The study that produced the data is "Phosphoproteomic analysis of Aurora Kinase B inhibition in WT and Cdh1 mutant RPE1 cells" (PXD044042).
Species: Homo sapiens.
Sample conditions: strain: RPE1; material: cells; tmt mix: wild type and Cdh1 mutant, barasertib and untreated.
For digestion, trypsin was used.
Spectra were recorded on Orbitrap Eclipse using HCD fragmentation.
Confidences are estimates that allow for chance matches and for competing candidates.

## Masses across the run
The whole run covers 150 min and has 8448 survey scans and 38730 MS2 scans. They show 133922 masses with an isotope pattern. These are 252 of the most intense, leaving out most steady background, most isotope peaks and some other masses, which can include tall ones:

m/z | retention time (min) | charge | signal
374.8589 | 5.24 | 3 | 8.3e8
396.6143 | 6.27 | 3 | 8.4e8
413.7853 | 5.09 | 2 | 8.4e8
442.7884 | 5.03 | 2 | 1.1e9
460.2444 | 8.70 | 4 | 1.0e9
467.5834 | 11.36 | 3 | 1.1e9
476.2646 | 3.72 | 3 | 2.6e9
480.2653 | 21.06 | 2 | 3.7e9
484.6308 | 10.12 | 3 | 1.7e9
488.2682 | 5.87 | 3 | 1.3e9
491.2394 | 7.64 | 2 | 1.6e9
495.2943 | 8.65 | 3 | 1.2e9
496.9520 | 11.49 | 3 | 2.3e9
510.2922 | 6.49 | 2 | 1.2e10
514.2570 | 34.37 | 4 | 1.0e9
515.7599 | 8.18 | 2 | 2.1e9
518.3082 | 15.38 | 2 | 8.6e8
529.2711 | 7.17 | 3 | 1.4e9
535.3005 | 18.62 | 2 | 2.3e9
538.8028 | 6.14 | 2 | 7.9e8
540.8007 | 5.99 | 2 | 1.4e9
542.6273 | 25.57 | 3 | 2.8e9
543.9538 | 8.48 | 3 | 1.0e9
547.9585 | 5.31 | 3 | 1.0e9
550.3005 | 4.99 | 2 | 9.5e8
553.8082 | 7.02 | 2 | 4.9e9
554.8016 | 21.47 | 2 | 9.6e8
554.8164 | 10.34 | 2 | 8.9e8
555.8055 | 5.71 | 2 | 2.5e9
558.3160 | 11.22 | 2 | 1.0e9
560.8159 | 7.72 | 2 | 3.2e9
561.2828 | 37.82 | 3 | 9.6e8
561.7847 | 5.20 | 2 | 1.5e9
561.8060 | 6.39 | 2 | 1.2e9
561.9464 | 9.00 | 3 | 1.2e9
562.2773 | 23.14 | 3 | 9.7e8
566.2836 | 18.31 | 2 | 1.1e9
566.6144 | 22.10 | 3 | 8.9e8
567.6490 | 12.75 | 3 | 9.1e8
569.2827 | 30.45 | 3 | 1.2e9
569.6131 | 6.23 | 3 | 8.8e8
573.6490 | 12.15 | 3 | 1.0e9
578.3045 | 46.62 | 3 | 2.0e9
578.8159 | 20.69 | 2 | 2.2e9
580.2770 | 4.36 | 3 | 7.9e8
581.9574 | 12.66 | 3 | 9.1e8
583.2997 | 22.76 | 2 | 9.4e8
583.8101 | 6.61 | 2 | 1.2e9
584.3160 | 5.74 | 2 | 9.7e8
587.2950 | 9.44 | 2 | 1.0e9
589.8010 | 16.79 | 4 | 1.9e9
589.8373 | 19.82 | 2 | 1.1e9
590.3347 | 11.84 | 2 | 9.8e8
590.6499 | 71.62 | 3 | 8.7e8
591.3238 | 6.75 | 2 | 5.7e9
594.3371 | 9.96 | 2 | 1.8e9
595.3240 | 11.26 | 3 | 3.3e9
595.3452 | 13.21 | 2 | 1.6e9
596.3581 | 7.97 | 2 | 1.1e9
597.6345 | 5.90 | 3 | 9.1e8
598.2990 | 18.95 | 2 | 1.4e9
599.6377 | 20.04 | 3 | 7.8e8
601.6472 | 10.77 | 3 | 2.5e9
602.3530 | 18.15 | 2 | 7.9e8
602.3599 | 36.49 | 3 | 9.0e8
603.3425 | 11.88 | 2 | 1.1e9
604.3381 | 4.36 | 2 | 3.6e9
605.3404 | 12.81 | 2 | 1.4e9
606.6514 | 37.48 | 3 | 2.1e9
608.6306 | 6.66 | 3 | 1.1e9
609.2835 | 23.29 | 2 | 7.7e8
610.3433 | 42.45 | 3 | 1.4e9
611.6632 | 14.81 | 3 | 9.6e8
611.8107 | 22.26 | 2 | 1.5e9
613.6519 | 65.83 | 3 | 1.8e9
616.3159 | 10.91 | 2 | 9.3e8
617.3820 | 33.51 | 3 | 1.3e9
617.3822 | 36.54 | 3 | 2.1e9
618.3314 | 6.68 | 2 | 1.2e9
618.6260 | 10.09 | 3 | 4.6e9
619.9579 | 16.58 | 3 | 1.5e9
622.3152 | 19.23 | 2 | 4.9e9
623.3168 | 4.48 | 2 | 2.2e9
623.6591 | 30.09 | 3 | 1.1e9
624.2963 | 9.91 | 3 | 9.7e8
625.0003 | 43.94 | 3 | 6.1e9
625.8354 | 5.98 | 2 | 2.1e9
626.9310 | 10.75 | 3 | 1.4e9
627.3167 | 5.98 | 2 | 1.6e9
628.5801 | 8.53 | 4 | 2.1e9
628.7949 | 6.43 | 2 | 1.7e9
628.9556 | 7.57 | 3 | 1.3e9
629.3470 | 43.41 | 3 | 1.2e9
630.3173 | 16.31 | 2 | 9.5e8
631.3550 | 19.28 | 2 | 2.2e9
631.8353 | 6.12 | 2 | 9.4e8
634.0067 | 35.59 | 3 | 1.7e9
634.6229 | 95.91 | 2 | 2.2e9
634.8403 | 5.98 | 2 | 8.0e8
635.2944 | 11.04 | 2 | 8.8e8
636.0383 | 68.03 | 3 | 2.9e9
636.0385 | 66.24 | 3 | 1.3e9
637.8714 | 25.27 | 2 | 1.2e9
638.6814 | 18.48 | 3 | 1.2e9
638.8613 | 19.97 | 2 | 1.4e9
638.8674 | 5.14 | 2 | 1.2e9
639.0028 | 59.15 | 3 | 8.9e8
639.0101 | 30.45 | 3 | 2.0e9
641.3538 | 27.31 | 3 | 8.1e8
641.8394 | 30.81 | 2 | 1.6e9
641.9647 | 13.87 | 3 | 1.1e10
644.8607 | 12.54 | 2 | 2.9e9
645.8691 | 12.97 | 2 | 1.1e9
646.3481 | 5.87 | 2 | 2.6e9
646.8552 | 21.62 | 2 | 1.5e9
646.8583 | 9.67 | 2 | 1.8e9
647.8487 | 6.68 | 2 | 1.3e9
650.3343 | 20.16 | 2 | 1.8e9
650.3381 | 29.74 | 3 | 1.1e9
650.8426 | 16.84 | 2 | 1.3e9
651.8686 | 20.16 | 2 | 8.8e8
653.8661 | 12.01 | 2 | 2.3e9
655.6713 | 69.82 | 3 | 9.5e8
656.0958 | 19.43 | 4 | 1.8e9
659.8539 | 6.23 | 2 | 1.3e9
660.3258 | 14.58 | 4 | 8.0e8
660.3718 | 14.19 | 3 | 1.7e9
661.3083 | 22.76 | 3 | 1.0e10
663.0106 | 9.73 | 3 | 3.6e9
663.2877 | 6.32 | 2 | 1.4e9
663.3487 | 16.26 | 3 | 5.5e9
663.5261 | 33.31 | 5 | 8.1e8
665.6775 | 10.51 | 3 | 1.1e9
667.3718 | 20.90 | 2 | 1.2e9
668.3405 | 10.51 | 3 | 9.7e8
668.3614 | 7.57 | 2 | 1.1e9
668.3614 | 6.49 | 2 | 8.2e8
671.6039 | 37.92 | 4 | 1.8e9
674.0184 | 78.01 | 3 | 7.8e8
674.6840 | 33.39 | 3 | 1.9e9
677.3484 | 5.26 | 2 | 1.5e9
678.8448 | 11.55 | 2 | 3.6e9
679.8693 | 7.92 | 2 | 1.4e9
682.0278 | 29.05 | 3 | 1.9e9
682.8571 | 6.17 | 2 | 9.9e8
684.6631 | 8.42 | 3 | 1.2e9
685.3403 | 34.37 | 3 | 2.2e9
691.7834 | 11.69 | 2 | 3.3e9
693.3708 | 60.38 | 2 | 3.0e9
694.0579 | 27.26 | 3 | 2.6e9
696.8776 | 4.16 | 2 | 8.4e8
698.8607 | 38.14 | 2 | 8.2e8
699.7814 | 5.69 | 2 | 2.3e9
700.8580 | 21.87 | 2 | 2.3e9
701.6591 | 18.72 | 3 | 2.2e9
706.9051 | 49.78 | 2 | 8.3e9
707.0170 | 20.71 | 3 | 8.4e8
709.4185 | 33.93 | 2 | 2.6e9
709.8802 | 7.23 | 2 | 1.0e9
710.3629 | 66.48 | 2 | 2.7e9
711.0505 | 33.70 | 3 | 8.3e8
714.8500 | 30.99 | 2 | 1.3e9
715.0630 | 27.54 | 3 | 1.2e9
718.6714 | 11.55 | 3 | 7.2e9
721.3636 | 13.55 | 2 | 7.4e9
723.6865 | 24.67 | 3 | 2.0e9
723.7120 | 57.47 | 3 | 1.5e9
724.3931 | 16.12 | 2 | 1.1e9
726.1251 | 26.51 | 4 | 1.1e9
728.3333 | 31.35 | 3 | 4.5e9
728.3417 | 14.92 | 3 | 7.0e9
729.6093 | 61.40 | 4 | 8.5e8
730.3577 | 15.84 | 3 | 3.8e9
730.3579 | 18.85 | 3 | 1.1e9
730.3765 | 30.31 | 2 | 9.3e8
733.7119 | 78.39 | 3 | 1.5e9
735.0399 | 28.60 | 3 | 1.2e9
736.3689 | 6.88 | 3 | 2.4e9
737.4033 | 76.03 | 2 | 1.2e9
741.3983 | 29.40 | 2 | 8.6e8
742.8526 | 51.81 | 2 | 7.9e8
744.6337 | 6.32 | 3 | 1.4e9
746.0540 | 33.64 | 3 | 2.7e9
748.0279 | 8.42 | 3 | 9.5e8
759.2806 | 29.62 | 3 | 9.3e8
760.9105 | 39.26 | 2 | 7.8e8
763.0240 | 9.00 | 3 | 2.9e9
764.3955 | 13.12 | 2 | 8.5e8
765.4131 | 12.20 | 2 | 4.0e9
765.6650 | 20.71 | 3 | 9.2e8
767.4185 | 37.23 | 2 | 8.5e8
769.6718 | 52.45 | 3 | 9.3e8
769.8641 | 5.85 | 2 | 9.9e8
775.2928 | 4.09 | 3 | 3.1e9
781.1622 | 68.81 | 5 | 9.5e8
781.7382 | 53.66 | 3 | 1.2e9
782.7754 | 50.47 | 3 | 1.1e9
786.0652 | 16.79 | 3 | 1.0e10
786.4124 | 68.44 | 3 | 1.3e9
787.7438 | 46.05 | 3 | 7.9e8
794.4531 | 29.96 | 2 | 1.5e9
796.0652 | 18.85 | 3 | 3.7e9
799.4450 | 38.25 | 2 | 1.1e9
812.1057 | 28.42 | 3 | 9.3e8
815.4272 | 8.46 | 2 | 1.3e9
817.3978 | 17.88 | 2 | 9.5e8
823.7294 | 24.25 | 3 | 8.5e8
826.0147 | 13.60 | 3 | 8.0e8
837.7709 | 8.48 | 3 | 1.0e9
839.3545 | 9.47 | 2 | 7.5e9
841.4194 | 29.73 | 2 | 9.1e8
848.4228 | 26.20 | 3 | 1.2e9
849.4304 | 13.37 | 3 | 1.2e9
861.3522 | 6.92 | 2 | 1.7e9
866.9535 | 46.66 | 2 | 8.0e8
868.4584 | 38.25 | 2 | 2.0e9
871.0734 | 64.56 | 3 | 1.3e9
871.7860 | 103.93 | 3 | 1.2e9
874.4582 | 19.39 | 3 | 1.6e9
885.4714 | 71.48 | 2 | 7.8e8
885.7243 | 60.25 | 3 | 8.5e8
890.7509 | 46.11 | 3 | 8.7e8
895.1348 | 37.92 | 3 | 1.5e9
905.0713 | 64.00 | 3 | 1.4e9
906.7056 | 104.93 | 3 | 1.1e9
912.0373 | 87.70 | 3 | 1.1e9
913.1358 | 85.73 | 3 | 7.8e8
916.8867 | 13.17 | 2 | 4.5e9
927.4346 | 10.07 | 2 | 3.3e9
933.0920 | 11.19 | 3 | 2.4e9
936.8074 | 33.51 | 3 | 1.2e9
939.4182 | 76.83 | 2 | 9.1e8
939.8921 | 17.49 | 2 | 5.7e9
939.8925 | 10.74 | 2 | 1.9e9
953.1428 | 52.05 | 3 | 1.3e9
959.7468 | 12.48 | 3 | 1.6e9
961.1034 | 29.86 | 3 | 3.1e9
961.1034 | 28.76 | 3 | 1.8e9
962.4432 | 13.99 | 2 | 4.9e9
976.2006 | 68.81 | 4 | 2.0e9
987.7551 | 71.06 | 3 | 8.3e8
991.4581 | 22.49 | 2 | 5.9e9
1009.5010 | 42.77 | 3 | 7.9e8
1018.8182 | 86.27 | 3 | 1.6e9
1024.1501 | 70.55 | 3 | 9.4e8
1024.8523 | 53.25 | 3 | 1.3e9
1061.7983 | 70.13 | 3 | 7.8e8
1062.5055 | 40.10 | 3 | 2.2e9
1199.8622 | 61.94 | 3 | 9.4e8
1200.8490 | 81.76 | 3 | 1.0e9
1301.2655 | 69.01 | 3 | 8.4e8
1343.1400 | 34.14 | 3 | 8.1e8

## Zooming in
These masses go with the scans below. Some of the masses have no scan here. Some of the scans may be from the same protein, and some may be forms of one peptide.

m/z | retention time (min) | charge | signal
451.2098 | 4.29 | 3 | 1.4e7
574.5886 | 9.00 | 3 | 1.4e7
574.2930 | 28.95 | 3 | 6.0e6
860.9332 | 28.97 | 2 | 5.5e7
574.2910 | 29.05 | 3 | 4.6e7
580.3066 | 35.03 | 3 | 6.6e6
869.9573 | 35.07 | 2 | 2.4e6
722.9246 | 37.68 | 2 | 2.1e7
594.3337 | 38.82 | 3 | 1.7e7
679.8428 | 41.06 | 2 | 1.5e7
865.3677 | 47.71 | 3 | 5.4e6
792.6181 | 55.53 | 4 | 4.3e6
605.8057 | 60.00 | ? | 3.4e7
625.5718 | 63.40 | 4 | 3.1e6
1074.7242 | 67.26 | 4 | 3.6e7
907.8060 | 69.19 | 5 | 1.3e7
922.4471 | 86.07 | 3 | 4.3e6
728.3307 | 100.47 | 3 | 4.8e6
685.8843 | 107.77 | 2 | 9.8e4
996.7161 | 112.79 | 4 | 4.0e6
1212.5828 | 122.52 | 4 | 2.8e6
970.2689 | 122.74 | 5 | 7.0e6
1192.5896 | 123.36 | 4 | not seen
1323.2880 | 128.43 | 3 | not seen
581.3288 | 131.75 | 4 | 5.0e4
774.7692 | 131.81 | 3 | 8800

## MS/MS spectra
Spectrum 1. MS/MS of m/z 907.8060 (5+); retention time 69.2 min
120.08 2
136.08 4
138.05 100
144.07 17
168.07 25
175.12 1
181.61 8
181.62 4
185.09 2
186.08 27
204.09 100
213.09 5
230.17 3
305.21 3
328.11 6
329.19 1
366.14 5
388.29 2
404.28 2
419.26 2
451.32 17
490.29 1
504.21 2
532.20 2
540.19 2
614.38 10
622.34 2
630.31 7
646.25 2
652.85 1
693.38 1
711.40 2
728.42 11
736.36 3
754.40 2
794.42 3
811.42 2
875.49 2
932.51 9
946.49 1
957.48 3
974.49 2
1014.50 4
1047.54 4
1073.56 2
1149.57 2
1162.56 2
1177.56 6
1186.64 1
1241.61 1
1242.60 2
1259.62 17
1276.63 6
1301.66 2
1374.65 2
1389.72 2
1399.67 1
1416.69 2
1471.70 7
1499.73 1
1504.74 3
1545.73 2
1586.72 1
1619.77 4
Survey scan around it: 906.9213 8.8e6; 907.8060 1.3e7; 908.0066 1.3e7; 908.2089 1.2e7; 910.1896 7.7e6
Best candidate: unidentified

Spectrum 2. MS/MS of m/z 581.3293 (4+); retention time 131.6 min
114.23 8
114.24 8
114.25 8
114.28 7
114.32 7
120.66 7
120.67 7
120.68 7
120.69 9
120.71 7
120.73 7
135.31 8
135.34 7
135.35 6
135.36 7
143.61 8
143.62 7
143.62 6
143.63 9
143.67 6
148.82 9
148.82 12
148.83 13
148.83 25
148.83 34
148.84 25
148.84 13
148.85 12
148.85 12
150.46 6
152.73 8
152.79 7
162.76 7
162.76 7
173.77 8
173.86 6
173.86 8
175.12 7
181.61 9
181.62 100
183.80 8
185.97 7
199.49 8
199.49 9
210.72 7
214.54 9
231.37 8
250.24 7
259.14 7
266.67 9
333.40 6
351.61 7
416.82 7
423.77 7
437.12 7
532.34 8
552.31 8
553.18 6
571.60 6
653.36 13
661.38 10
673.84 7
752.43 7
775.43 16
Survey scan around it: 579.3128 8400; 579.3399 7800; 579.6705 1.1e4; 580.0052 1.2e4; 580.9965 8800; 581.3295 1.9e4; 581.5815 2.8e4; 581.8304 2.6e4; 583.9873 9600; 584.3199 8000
Best candidate: [TMTpro]-VQENLLANGVDLVTYITR (highly likely)
Fragment annotation:
y1	175.12
y4	552.31
y5	653.36
y6	752.43
b2	532.34
b3	661.38
b4	775.43
y2-NH3	259.14

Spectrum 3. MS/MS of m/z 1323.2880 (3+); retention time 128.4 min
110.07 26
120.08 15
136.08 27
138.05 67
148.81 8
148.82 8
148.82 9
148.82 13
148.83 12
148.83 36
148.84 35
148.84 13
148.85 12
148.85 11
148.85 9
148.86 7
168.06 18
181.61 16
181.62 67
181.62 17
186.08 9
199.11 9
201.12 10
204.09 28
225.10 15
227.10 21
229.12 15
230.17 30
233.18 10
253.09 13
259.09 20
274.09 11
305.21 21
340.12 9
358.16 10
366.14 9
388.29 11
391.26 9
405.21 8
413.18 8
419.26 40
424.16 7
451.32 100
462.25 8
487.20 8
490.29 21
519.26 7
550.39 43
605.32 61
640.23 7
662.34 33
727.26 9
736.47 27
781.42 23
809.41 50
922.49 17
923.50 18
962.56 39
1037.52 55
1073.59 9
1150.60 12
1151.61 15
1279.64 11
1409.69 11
Best candidate: [TMTpro]-NADGFIDLEEYIGDMYSHDGNTDEPEWVK[TMTpro] (highly likely)
Fragment annotation:
y1	451.32
y2	550.39
y3	736.47
y5	962.56
b1	419.26
b2	490.29
b3	605.32
b4	662.34
b5	809.41
b6	922.49
b7	1037.52
b8	1150.60
b9	1279.64
y6-H2O	1073.59
a1	391.26
a5	781.42
internal EP-CO	199.11
internal ID-CO	201.12
internal SH	225.10
internal EP	227.10
internal ID	229.12
internal HD	253.09
internal EE	259.09
internal SHD	340.12
internal DLE	358.16
internal PEW	413.18
internal HDGN	424.16
internal DLEE	487.20
H immonium	110.07
F immonium	120.08
Y immonium	136.08
whole tag	305.21
b6 iso1	923.50
b8 iso1	1151.61

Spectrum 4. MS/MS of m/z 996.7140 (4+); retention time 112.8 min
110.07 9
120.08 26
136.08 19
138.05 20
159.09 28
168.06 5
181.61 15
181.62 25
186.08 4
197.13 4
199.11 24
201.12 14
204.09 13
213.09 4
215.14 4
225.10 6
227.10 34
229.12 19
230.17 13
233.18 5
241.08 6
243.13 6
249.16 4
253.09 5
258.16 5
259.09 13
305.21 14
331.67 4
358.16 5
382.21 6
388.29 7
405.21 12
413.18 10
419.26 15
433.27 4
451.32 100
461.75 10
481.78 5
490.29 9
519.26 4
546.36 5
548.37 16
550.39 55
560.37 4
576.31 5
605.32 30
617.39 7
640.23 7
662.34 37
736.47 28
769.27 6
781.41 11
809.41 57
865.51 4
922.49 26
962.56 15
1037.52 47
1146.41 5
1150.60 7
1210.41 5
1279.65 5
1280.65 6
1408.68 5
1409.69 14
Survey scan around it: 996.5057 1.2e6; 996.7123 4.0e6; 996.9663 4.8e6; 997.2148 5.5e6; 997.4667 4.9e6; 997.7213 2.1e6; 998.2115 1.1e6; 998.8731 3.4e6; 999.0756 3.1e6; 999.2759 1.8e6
Against scan 3, the neutral mass is about 15.98 Da heavier. Shared peaks include scan 3's b6, b7, b8, b9, y1, y2, y3 and y5.
Best candidate: [TMTpro]-NADGFIDLEEYIGDM[Oxidation]YSHDGNTDEPEWVK[TMTpro] (almost certain)
Fragment annotation:
y1	451.32
y2	550.39
y3	736.47
y4	865.51
y5	962.56
y5++	481.78
b1	419.26
b2	490.29
b3	605.32
b4	662.34
b5	809.41
b6	922.49
b7	1037.52
b8	1150.60
b9	1279.65
b10	1408.68
a5	781.41
internal EP-CO	199.11
internal ID-CO	201.12
internal LE-CO	215.14
internal SH	225.10
internal EP	227.10
internal ID	229.12
internal EE-H2O	241.08
internal LE	243.13
internal HD	253.09
internal EE	259.09
internal DLE	358.16
internal PEW	413.18
H immonium	110.07
F immonium	120.08
Y immonium	136.08
W immonium	159.09
whole tag	305.21
b9 iso1	1280.65

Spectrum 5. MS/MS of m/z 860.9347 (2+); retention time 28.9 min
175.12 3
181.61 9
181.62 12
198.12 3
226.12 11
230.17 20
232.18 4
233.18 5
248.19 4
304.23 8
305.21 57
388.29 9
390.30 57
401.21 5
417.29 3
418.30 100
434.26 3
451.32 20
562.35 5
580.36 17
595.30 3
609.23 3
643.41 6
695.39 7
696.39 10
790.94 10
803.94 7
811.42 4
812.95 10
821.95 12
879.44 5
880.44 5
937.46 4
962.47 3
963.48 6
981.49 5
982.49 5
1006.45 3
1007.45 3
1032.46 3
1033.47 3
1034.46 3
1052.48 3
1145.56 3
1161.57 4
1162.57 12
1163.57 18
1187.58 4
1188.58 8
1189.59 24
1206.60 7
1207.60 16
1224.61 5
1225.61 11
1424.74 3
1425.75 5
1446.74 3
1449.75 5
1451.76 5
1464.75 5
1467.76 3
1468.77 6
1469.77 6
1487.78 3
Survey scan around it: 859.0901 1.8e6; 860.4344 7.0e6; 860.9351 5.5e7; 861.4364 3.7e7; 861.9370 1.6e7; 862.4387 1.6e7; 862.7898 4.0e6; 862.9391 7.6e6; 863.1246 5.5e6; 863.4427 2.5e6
Best candidate: [TMTpro]-LPQTS[Phospho]DDEK[TMTpro] (more likely than not) / [TMTpro]-LPQT[Phospho]SDDEK[TMTpro] (less likely)
Localization is not certain.
Fragment annotation under the best match:
y1	451.32
y2	580.36
y3	695.39
b1	418.30
b3	643.41
y2-H2O	562.35
y5-H3PO4	879.44
a1	390.30
whole tag	305.21
y5-H3PO4 iso1	880.44

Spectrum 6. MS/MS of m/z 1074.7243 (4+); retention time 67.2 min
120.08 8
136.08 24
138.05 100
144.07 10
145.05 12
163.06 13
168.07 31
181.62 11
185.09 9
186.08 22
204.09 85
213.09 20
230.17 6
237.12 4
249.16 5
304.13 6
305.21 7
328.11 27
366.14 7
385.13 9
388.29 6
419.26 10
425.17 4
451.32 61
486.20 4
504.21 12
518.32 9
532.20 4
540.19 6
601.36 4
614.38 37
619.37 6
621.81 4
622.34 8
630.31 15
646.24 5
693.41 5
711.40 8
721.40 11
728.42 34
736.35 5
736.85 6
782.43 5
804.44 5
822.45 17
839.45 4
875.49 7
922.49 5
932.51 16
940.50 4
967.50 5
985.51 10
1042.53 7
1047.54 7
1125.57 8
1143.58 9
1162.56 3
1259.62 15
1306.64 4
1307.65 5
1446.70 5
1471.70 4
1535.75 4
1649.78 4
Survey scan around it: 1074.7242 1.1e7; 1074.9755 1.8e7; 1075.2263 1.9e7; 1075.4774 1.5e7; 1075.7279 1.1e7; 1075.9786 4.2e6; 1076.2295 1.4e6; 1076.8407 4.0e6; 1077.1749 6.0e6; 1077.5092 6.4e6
Best candidate: [TMTpro]-NVTYGTYLDDPDPDDGFNY[Phospho]K[TMTpro]QMMGILMS[Phospho]RNG (about even)
Fragment annotation:
b1	419.26
b2	518.32
b3	619.37
b4	782.43
b5	839.45
b6	940.50
b10	1446.70
b3-H2O	601.36
b6-H2O	922.49
F immonium	120.08
Y immonium	136.08
whole tag	305.21

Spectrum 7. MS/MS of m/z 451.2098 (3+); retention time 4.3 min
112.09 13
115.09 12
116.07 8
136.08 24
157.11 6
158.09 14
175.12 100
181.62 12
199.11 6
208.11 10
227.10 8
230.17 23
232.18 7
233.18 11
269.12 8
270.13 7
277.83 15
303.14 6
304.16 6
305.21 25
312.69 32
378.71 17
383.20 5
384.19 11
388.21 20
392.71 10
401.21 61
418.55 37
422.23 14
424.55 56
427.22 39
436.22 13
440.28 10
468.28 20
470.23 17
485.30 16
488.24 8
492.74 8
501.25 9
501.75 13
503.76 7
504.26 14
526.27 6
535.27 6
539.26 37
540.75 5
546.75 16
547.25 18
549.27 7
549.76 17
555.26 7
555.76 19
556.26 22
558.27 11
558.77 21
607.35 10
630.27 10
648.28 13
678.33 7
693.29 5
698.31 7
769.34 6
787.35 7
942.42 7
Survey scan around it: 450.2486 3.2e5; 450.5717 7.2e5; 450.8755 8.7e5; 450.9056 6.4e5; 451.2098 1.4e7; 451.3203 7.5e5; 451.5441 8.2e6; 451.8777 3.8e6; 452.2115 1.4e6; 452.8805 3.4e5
Best candidate: [TMTpro]-YRC[Carbamidomethyl]S[Phospho]PER (almost certain)
Fragment annotation:
y1	175.12
y2	304.16
y3	401.21
b1	468.28
b2++	312.69
b3++	392.71
y1-H2O	157.11
y1-NH3	158.09
y3-H2O	383.20
y3-NH3	384.19
y4-H3PO4	470.23
y5-H3PO4	630.27
b2-NH3	607.35
b4-H3PO4++	427.22
a1	440.28
parent-H3PO4+++	418.55
R-NH3 immonium	112.09
Y immonium	136.08
whole tag	305.21

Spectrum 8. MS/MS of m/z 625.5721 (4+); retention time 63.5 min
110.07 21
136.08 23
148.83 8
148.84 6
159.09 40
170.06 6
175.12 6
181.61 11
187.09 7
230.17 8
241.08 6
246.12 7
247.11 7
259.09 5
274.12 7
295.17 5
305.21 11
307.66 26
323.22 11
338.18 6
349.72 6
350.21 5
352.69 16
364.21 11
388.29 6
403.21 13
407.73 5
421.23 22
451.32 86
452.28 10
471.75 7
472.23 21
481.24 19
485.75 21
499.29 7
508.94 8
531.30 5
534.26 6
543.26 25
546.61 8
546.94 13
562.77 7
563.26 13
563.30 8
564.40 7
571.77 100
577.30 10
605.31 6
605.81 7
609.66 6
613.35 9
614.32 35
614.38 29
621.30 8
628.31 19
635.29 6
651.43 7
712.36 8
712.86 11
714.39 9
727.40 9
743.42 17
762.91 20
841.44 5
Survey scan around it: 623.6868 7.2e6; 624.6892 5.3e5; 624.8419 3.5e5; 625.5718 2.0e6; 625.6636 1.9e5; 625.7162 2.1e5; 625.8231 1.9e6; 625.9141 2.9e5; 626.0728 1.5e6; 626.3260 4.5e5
Best candidate: [TMTpro]-GHDLNEDGLVSWEEYK[TMTpro] (almost certain)
Fragment annotation:
y1	451.32
y2	614.38
y3	743.42
b2	499.29
b3	614.32
b3++	307.66
b4	727.40
b4++	364.21
b5	841.44
b5++	421.23
b6++	485.75
b7++	543.26
b8++	571.77
b9++	628.31
b7-H2O++	534.26
b8-H2O++	562.77
b8-NH3++	563.26
b11-H2O++	712.36
internal EE-H2O	241.08
internal SW-CO	246.12
internal EE	259.09
internal SW	274.12
H immonium	110.07
Y immonium	136.08
W immonium	159.09
whole tag	305.21
b11-H2O++ iso1	712.86

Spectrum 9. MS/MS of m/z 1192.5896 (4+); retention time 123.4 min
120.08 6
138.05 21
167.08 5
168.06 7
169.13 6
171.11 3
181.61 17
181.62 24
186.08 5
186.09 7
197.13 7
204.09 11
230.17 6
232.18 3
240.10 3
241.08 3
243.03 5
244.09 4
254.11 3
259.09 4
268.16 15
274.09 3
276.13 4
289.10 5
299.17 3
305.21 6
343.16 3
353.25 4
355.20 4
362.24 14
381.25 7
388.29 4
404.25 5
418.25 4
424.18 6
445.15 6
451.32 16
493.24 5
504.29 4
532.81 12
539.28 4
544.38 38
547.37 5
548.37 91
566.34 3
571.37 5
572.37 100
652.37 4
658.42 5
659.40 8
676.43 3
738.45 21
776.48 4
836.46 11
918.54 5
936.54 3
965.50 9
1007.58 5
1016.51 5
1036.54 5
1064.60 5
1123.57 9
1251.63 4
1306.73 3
Best candidate: [TMTpro]-GPLPS[Phospho]PTAGLEESSGQGPSSPVALLGQVQDFQQSAEC[Carbamidomethyl]QPK[TMTpro] (highly likely)
Fragment annotation:
y1	451.32
y2	548.37
y3	676.43
y4	836.46
y5	965.50
y6	1036.54
y7	1123.57
y8	1251.63
b1	362.24
b3	572.37
y3-H2O	658.42
y3-NH3	659.40
b5-H3PO4	738.45
b7-H3PO4	936.54
b7-H2O	1016.51
b8-H3PO4	1007.58
b9-H3PO4	1064.60
b11-H3PO4	1306.73
a3	544.38
internal PV-CO	169.13
internal GL	171.11
internal GQ	186.09
internal PV	197.13
internal EE-H2O	241.08
internal QD	244.09
internal EE	259.09
internal PVA	268.16
internal FQ	276.13
internal C[Carbamidomethyl]Q	289.10
internal LGQ	299.17
internal VQD	343.16
internal SPVA	355.20
internal PVAL	381.25
internal PSSPVA	539.28
F immonium	120.08
whole tag	305.21

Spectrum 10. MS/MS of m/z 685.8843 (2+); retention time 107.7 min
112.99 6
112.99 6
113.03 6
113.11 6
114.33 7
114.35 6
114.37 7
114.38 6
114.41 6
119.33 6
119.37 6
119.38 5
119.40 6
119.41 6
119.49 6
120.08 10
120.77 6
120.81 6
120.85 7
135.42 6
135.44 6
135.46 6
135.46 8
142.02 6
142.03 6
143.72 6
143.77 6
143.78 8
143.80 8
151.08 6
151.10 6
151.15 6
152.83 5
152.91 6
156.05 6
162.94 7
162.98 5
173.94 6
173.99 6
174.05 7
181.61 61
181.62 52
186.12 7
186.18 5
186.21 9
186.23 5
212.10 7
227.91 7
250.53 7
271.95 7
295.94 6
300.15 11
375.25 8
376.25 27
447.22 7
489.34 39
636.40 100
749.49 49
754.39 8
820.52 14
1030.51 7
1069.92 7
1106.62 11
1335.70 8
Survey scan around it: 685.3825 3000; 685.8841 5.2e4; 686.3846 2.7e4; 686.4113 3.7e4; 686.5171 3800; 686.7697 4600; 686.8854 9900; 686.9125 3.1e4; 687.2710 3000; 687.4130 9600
Best candidate: [TMTpro]-AIFLADGNVF (almost certain)
Fragment annotation:
b1	376.25
b2	489.34
b3	636.40
b4	749.49
b5	820.52
b8	1106.62
internal LAD	300.15
internal FLAD	447.22
F immonium	120.08

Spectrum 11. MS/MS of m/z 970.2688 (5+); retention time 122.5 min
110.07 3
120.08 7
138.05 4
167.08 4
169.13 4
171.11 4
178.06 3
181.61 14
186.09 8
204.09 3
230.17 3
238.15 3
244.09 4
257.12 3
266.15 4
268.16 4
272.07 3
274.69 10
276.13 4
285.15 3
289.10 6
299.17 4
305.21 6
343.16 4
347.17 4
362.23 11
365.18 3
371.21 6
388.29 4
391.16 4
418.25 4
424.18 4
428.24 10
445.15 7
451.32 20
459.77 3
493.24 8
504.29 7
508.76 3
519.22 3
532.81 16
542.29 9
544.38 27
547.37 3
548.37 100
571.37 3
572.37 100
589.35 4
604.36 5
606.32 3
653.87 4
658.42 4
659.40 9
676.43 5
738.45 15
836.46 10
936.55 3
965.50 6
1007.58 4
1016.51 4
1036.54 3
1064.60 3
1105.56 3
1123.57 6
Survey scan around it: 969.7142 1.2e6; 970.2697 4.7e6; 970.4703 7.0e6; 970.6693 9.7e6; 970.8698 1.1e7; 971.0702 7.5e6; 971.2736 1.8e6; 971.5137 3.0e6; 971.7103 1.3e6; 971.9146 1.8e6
Compared with scan 9, this peptide measures about 79.98 Da heavier. Shared peaks include that scan's b3, y1, y2, y3, y4, y5, y6 and y7.
Best candidate: [TMTpro]-GPLPS[Phospho]PTAGLEESSGQGPSS[Phospho]PVALLGQVQDFQQSAEC[Carbamidomethyl]QPK[TMTpro] (about even) / [TMTpro]-GPLPS[Phospho]PTAGLEESS[Phospho]GQGPSSPVALLGQVQDFQQSAEC[Carbamidomethyl]QPK[TMTpro] (less likely) / [TMTpro]-GPLPS[Phospho]PTAGLEESSGQGPS[Phospho]SPVALLGQVQDFQQSAEC[Carbamidomethyl]QPK[TMTpro] (less likely) / [TMTpro]-GPLPS[Phospho]PTAGLEES[Phospho]SGQGPSSPVALLGQVQDFQQSAEC[Carbamidomethyl]QPK[TMTpro] (less likely)
Localization is not certain.
Fragment annotation under the best match:
y1	451.32
y2	548.37
y2++	274.69
y3	676.43
y4	836.46
y5	965.50
y6	1036.54
y7	1123.57
b1	362.23
b3	572.37
b8	1105.56
y3-H2O	658.42
y3-NH3	659.40
b5-H3PO4	738.45
b7-H3PO4	936.55
b7-H2O	1016.51
b8-H3PO4	1007.58
b9-H3PO4	1064.60
a3	544.38
internal GL	171.11
internal GQ	186.09
internal QD	244.09
internal QQ	257.12
internal PVA	268.16
internal FQ	276.13
internal GQV	285.15
internal C[Carbamidomethyl]Q	289.10
internal LGQ	299.17
internal VQD	343.16
internal QDF	391.16
internal QDFQ	519.22
F immonium	120.08
whole tag	305.21

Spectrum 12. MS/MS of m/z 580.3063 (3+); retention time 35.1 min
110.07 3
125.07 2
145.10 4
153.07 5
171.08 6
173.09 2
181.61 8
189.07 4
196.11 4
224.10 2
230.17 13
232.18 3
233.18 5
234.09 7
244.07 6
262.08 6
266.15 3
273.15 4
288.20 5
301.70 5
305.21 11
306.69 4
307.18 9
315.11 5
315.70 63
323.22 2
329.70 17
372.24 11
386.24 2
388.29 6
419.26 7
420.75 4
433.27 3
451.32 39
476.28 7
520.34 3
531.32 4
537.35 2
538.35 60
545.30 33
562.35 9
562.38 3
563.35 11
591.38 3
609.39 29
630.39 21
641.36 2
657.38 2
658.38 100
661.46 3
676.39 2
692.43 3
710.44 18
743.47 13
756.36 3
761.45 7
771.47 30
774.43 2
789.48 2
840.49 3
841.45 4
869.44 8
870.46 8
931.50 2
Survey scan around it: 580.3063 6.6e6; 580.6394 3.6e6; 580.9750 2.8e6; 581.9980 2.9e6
Best candidate: [TMTpro]-NGS[Phospho]LIC[Carbamidomethyl]TASK[TMTpro] (almost certain)
Fragment annotation:
y1	451.32
y2	538.35
y3	609.39
y4	710.44
y5	870.46
b1	419.26
b2	476.28
b4	756.36
b5	869.44
y2-H2O	520.34
y3-H2O	591.38
y4-H2O	692.43
b3-H3PO4	545.30
b4-H3PO4	658.38
b5-H3PO4	771.47
b6-H3PO4	931.50
a5	841.45
internal TA-CO	145.10
internal TA	173.09
internal C[Carbamidomethyl]T-CO	234.09
internal C[Carbamidomethyl]T-H2O	244.07
internal C[Carbamidomethyl]T	262.08
whole tag	305.21

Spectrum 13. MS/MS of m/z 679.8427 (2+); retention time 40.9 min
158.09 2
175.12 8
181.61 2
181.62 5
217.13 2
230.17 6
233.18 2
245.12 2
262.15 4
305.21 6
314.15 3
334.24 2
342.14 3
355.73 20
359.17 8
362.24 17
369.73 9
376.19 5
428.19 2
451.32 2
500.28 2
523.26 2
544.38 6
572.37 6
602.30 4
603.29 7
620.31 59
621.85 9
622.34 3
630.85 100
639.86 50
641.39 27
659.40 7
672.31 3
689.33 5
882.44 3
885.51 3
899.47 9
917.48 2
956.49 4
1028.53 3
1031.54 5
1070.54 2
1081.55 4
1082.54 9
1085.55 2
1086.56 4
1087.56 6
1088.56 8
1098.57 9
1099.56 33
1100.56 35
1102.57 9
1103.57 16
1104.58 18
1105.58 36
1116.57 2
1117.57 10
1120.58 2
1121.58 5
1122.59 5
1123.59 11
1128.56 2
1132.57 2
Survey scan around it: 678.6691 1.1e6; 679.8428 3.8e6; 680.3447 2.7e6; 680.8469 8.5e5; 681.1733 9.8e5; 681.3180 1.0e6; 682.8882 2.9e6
Best candidate: [TMTpro]-GPLS[Phospho]PFNSR (almost certain)
Fragment annotation:
y1	175.12
y2	262.15
y3	376.19
y4	523.26
y5	620.31
b1	362.24
b3	572.37
y1-NH3	158.09
y2-NH3	245.12
y3-NH3	359.17
y5-H2O	602.30
y5-NH3	603.29
y6-H3PO4	689.33
y8-H3PO4	899.47
b4-H3PO4	641.39
b6-H3PO4	885.51
a1	334.24
a3	544.38
parent-H3PO4++	630.85
whole tag	305.21

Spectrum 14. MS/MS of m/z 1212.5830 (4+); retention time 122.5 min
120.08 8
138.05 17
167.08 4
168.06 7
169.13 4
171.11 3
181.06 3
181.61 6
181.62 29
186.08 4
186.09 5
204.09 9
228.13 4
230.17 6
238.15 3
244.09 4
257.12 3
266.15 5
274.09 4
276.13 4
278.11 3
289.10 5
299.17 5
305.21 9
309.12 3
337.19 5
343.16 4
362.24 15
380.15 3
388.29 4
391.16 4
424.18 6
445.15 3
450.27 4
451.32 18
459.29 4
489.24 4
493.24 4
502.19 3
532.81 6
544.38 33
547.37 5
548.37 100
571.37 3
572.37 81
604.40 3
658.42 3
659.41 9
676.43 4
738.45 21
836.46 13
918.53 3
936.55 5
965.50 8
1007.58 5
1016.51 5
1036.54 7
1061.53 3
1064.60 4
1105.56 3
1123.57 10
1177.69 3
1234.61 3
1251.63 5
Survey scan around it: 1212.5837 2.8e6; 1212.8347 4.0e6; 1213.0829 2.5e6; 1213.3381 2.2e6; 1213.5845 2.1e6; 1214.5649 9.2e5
Relative to scan 9, this peptide measures about 79.97 Da heavier. Shared peaks include that scan's y1, y2, y3, y4, y5, y6, y7 and y8.
Best candidate: [TMTpro]-GPLPS[Phospho]PTAGLEESSGQGPSS[Phospho]PVALLGQVQDFQQSAEC[Carbamidomethyl]QPK[TMTpro] (about even) / [TMTpro]-GPLPS[Phospho]PTAGLEES[Phospho]SGQGPSSPVALLGQVQDFQQSAEC[Carbamidomethyl]QPK[TMTpro] (less likely) / [TMTpro]-GPLPS[Phospho]PTAGLEESS[Phospho]GQGPSSPVALLGQVQDFQQSAEC[Carbamidomethyl]QPK[TMTpro] (less likely) / [TMTpro]-GPLPS[Phospho]PTAGLEESSGQGPS[Phospho]SPVALLGQVQDFQQSAEC[Carbamidomethyl]QPK[TMTpro] (less likely)
Localization is not certain.
Fragment annotation under the best match:
y1	451.32
y2	548.37
y3	676.43
y4	836.46
y5	965.50
y6	1036.54
y7	1123.57
y8	1251.63
b1	362.24
b2	459.29
b3	572.37
b8	1105.56
y3-H2O	658.42
y3-NH3	659.41
y8-NH3	1234.61
b5-H3PO4	738.45
b7-H3PO4	936.55
b7-H2O	1016.51
b8-H3PO4	1007.58
b9-H3PO4	1064.60
b10-H3PO4	1177.69
a3	544.38
internal GL	171.11
internal GQ	186.09
internal QV	228.13
internal QD	244.09
internal QQ	257.12
internal FQ	276.13
internal C[Carbamidomethyl]Q	289.10
internal LGQ	299.17
internal VQD	343.16
internal QDF	391.16
F immonium	120.08
whole tag	305.21

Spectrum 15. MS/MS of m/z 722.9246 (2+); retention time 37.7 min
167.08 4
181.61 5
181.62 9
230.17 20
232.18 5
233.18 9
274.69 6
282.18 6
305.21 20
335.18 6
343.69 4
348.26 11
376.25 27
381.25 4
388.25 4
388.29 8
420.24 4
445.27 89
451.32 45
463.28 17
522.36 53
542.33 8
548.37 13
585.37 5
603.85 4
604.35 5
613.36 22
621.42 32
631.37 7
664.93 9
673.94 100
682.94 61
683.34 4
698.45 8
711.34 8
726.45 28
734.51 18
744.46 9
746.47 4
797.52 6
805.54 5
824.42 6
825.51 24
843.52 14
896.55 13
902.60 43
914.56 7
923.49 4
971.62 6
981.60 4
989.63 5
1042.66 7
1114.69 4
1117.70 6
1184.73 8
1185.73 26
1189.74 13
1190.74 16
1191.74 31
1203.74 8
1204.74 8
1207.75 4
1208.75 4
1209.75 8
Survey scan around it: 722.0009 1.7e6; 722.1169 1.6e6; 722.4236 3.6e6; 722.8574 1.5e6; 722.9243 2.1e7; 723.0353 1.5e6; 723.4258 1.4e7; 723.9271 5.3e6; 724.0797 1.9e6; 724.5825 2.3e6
Best candidate: [TMTpro]-AS[Phospho]PALVAK[TMTpro] (almost certain)
Fragment annotation:
y1	451.32
y2	522.36
y3	621.42
y4	734.51
y5	805.54
y6	902.60
b1	376.25
b4	711.34
b5	824.42
b6	923.49
y7-H3PO4	971.62
b2-H3PO4	445.27
b3-H3PO4	542.33
b4-H3PO4	613.36
b5-H3PO4	726.45
b6-H3PO4	825.51
b7-H3PO4	896.55
a1	348.26
a4	683.34
parent-H3PO4++	673.94
internal PAL	282.18
internal PALV	381.25
whole tag	305.21

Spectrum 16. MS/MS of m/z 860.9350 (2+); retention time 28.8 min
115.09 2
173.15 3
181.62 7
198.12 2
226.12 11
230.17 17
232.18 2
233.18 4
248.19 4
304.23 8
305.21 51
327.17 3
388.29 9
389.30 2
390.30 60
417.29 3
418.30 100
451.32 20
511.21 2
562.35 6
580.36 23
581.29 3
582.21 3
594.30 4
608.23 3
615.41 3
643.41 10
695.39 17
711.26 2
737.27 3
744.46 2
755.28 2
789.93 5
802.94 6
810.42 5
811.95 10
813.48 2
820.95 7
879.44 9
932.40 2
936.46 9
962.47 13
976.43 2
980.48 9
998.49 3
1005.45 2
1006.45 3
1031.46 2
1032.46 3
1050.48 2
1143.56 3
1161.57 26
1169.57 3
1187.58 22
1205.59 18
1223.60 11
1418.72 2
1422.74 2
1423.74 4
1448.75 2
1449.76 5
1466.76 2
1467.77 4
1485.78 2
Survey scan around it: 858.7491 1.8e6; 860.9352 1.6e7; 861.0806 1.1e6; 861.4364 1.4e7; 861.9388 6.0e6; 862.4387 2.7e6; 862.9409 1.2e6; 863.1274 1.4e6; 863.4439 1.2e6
Best candidate: [TMTpro]-LPQTS[Phospho]DDEK[TMTpro] (almost certain)
Fragment annotation:
y1	451.32
y2	580.36
y3	695.39
y4	810.42
b1	418.30
b3	643.41
b4	744.46
y2-H2O	562.35
y5-H3PO4	879.44
y6-H3PO4	980.48
y8-H3PO4	1205.59
b5-H3PO4	813.48
a1	390.30
a3	615.41
parent-H3PO4++	811.95
internal PQ-CO	198.12
internal PQ	226.12
internal PQT	327.17
whole tag	305.21

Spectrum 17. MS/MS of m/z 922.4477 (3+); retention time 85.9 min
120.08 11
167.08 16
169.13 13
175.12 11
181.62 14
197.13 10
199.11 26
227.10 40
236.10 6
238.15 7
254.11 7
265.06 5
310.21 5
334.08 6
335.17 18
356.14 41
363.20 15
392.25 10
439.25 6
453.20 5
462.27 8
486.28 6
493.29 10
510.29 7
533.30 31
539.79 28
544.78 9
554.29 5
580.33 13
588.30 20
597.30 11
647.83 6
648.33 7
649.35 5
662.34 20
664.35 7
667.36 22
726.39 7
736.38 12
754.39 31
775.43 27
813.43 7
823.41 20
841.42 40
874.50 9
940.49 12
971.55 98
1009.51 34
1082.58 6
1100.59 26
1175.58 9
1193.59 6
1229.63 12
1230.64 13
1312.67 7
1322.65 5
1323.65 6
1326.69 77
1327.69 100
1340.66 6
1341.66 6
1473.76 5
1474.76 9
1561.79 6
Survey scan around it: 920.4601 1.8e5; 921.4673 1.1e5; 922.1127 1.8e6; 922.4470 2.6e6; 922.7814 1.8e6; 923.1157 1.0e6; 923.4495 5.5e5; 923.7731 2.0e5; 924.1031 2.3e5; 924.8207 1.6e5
Best candidate: [TMTpro]-STSSSSVS[Phospho]PSFPEEPVLEAVSTR isolated at M+1 (highly likely) / [TMTpro]-STSSSSVSPS[Phospho]FPEEPVLEAVSTR isolated at M+1 (less likely)
Localization is not certain.
Fragment annotation under the best match:
y1	175.12
y3	363.20
y4	462.27
y5	533.30
y6	662.34
y7	775.43
y8	874.50
y9	971.55
y9++	486.28
y10	1100.59
y11	1229.63
y12	1326.69
y13	1473.76
b1	392.25
b2	493.29
b3	580.33
b4	667.36
b5	754.39
b6	841.42
b7	940.49
y10-H2O	1082.58
b4-H2O	649.35
b5-H2O	736.38
b6-H2O	823.41
b8-H3PO4	1009.51
b10-H3PO4	1193.59
b11-H3PO4	1340.66
a5	726.39
a6	813.43
internal PV-CO	169.13
internal PV	197.13
internal PE-CO	199.11
internal PE	227.10
internal S[Phospho]P	265.06
internal PVL	310.21
internal PEE	356.14
internal EPVL	439.25
internal PEEP	453.20
internal PVLEA	510.29
F immonium	120.08
y11 iso1	1230.64
y12 iso1	1327.69
b11-H3PO4 iso1	1341.66
y13 iso1	1474.76

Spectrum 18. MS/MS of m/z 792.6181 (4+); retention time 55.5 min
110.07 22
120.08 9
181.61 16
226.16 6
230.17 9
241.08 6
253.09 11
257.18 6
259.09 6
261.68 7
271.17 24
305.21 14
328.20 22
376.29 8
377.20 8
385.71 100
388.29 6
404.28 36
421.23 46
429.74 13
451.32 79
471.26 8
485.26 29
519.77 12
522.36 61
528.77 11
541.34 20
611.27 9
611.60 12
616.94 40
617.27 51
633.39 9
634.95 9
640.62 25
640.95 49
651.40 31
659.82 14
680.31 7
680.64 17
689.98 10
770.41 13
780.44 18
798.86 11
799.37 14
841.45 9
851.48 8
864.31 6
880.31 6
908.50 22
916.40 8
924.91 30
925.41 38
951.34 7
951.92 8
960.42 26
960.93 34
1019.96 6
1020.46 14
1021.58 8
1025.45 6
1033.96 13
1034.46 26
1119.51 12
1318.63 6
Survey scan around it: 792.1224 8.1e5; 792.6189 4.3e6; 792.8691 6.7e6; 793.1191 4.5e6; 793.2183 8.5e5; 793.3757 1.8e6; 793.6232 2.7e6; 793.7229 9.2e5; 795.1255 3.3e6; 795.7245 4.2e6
Best candidate: [TMTpro]-VHNDAQSFDY[Phospho]DHDAFLGAEEAK[TMTpro] (almost certain)
Fragment annotation:
y1	451.32
y1++	226.16
y2	522.36
y2++	261.68
y3	651.40
y4	780.44
y5	851.48
y6	908.50
y7	1021.58
b1	404.28
b2	541.34
b2++	271.17
b3++	328.20
b4	770.41
b4++	385.71
b5	841.45
b5++	421.23
b6++	485.26
b7++	528.77
b9	1318.63
b9++	659.82
y3-H2O	633.39
b4-NH3++	377.20
b7-H2O++	519.77
a1	376.29
internal EE-H2O	241.08
internal DH	253.09
internal EE	259.09
H immonium	110.07
F immonium	120.08
whole tag	305.21

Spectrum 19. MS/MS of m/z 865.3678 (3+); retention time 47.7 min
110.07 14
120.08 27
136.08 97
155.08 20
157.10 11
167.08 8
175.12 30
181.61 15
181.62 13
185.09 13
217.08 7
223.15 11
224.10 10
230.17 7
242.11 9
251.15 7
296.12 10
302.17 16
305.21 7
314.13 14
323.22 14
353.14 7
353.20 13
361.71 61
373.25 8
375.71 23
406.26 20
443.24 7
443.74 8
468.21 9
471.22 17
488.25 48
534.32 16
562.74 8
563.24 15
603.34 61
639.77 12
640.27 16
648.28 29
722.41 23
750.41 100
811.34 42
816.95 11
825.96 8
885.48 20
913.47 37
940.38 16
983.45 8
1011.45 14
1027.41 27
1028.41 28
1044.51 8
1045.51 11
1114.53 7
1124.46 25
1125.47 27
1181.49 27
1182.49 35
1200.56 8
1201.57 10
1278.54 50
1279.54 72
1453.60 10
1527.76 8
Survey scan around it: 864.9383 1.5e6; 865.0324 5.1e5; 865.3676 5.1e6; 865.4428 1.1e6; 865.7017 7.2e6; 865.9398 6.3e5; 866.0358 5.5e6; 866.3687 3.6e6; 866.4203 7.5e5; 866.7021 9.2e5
Best candidate: [TMTpro]-TQS[Phospho]FYMSSPGPSEYC[Carbamidomethyl]PSER (almost certain)
Fragment annotation:
y1	175.12
y4	488.25
y5	648.28
y6	811.34
y7	940.38
y8	1027.41
y9	1124.46
y9++	562.74
y10	1181.49
y11	1278.54
y11++	639.77
b1	406.26
b2	534.32
b5	1011.45
y4-NH3	471.22
b3-H3PO4	603.34
b4-H3PO4	750.41
b5-H3PO4	913.47
b6-H3PO4	1044.51
b6-NH3	1125.47
b10-NH3	1453.60
a5	983.45
internal PG	155.08
internal SP-CO	157.10
internal SP-H2O	167.08
internal SP	185.09
internal SE	217.08
internal SPG-H2O	224.10
internal SPG	242.11
internal PSE-H2O	296.12
internal PSE	314.13
internal PGPSE	468.21
F immonium	120.08
Y immonium	136.08
whole tag	305.21
y11++ iso1	640.27
y8 iso1	1028.41
y10 iso1	1182.49
y11 iso1	1279.54

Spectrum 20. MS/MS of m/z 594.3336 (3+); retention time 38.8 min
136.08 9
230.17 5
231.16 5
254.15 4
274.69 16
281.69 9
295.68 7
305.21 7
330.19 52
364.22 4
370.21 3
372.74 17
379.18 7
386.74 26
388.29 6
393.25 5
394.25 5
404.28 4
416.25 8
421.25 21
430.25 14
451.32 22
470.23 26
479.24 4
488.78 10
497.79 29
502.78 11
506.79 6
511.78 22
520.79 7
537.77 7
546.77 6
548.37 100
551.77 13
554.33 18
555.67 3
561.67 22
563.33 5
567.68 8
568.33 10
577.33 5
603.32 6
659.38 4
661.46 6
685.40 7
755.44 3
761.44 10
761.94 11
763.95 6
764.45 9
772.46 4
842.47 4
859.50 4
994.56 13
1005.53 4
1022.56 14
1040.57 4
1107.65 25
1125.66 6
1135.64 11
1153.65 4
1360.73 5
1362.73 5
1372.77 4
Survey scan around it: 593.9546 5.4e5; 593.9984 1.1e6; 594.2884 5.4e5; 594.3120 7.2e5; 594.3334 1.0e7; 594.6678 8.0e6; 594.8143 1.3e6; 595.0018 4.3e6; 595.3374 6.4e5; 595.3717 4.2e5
Best candidate: [TMTpro]-RES[Phospho]LSYIPK[TMTpro] (almost certain)
Fragment annotation:
y1	451.32
y2	548.37
y2++	274.69
y3	661.46
b1++	231.16
b2++	295.68
b3++	379.18
b5++	479.24
b3-H3PO4	659.38
b3-H3PO4++	330.19
b4-H3PO4	772.46
b4-H3PO4++	386.74
b5-H3PO4	859.50
b5-H3PO4++	430.25
b5-H2O++	470.23
b6-H3PO4	1022.56
b6-H3PO4++	511.78
b6-H2O++	551.77
b7-H3PO4	1135.64
b7-H3PO4++	568.33
parent-H3PO4+++	561.67
Y immonium	136.08
whole tag	305.21

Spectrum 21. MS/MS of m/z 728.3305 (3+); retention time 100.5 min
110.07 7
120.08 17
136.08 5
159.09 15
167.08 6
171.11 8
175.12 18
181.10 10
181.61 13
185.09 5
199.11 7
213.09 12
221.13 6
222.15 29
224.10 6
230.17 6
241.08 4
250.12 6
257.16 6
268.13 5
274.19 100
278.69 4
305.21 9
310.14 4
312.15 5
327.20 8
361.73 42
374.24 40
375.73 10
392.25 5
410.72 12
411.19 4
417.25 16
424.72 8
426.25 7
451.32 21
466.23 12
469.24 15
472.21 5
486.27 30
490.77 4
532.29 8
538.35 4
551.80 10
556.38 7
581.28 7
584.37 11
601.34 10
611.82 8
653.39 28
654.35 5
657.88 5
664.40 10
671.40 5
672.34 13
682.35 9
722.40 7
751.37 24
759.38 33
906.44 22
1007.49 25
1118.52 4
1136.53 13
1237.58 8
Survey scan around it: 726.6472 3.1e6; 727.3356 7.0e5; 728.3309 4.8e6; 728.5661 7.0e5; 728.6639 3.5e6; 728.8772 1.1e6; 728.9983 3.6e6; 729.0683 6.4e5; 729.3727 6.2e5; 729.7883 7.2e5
Best candidate: [TMTpro]-S[Phospho]PLS[Phospho]PTETFSWPDVR (almost certain)
Fragment annotation:
y1	175.12
y2	274.19
y4	486.27
y5	672.34
y6	759.38
y7	906.44
y8	1007.49
y9	1136.53
y10	1237.58
b1	472.21
b3	682.35
y2-NH3	257.16
y4-NH3	469.24
y9-H2O	1118.52
b3-H3PO4	584.37
b4-H3PO4	751.37
a3	654.35
internal PT-CO	171.11
internal PT-H2O	181.10
internal PD-CO	185.09
internal PT	199.11
internal PD	213.09
internal PDV	312.15
F immonium	120.08
W immonium	159.09
whole tag	305.21

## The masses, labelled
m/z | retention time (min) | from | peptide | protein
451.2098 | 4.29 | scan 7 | [TMTpro]-YRC[Carbamidomethyl]S[Phospho]PER | PLEKHG3
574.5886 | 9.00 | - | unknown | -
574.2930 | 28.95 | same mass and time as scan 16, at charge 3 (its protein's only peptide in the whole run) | [TMTpro]-LPQTS[Phospho]DDEK[TMTpro] | SLIRP (rests on one peptide)
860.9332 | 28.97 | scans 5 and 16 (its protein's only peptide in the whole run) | [TMTpro]-LPQTS[Phospho]DDEK[TMTpro] | SLIRP (rests on one peptide)
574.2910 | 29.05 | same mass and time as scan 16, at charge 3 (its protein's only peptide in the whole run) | [TMTpro]-LPQTS[Phospho]DDEK[TMTpro] | SLIRP (rests on one peptide)
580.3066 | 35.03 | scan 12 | [TMTpro]-NGS[Phospho]LIC[Carbamidomethyl]TASK[TMTpro] | CORO1C
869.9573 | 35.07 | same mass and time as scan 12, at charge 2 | [TMTpro]-NGS[Phospho]LIC[Carbamidomethyl]TASK[TMTpro] | CORO1C
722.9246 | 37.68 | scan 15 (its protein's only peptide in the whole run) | [TMTpro]-AS[Phospho]PALVAK[TMTpro] | STAM (rests on one peptide)
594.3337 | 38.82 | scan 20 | [TMTpro]-RES[Phospho]LSYIPK[TMTpro] | PLEKHG3
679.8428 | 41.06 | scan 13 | [TMTpro]-GPLS[Phospho]PFNSR | PLEKHG3
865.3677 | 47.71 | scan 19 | [TMTpro]-TQS[Phospho]FYMSSPGPSEYC[Carbamidomethyl]PSER | SPIRE1
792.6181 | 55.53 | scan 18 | [TMTpro]-VHNDAQSFDY[Phospho]DHDAFLGAEEAK[TMTpro] | CALU
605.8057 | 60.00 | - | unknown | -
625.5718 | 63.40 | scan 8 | [TMTpro]-GHDLNEDGLVSWEEYK[TMTpro] | CALU
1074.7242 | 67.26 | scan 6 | [TMTpro]-NVTYGTYLDDPDPDDGFNY[Phospho]K[TMTpro]QMMGILMS[Phospho]RNG (uncertain) | a variant or close relative of CALU, if the peptide is right
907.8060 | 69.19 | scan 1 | unknown | -
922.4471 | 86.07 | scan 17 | [TMTpro]-STSSSSVS[Phospho]PSFPEEPVLEAVSTR isolated at M+1 (site uncertain) | SPIRE1
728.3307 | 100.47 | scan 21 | [TMTpro]-S[Phospho]PLS[Phospho]PTETFSWPDVR | PLEKHG3
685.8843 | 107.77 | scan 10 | [TMTpro]-AIFLADGNVF | CORO1C
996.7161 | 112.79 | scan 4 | [TMTpro]-NADGFIDLEEYIGDM[Oxidation]YSHDGNTDEPEWVK[TMTpro] | CALU
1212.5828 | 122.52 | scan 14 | [TMTpro]-GPLPS[Phospho]PTAGLEESSGQGPSS[Phospho]PVALLGQVQDFQQSAEC[Carbamidomethyl]QPK[TMTpro] (site uncertain) | PLEKHG3
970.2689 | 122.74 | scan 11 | [TMTpro]-GPLPS[Phospho]PTAGLEESSGQGPSS[Phospho]PVALLGQVQDFQQSAEC[Carbamidomethyl]QPK[TMTpro] (site uncertain) | PLEKHG3
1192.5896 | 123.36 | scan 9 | [TMTpro]-GPLPS[Phospho]PTAGLEESSGQGPSSPVALLGQVQDFQQSAEC[Carbamidomethyl]QPK[TMTpro] | PLEKHG3
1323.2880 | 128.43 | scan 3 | [TMTpro]-NADGFIDLEEYIGDMYSHDGNTDEPEWVK[TMTpro] | CALU
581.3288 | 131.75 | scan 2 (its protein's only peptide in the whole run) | [TMTpro]-VQENLLANGVDLVTYITR | ATP6V1C1 (rests on one peptide)
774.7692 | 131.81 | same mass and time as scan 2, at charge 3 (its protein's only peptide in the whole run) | [TMTpro]-VQENLLANGVDLVTYITR | ATP6V1C1 (rests on one peptide)

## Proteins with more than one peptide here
- Scans 3, 4, 8 and 18: 3 peptides of Calumenin (CALU, O43852). These scans cover residues 38-59, 115-130 and 203-231 of its 315 residues. Scan 6 may belong here too.
- Scans 7, 9, 11, 13, 14, 20 and 21: 5 peptides of Pleckstrin homology domain-containing family G member 3 (PLEKHG3, A1L390). These scans cover residues 73-81, 420-426, 739-747, 1037-1051 and 1150-1189 of its 1219 residues.
- Scans 10 and 12: 2 peptides of Coronin-1C (CORO1C, Q9ULV4). These scans cover residues 185-194 and 224-233 of its 474 residues.
- Scans 17 and 19: 2 peptides of Protein spire homolog 1 (SPIRE1, Q08AE8). These scans cover residues 475-497 and 733-751 of its 756 residues.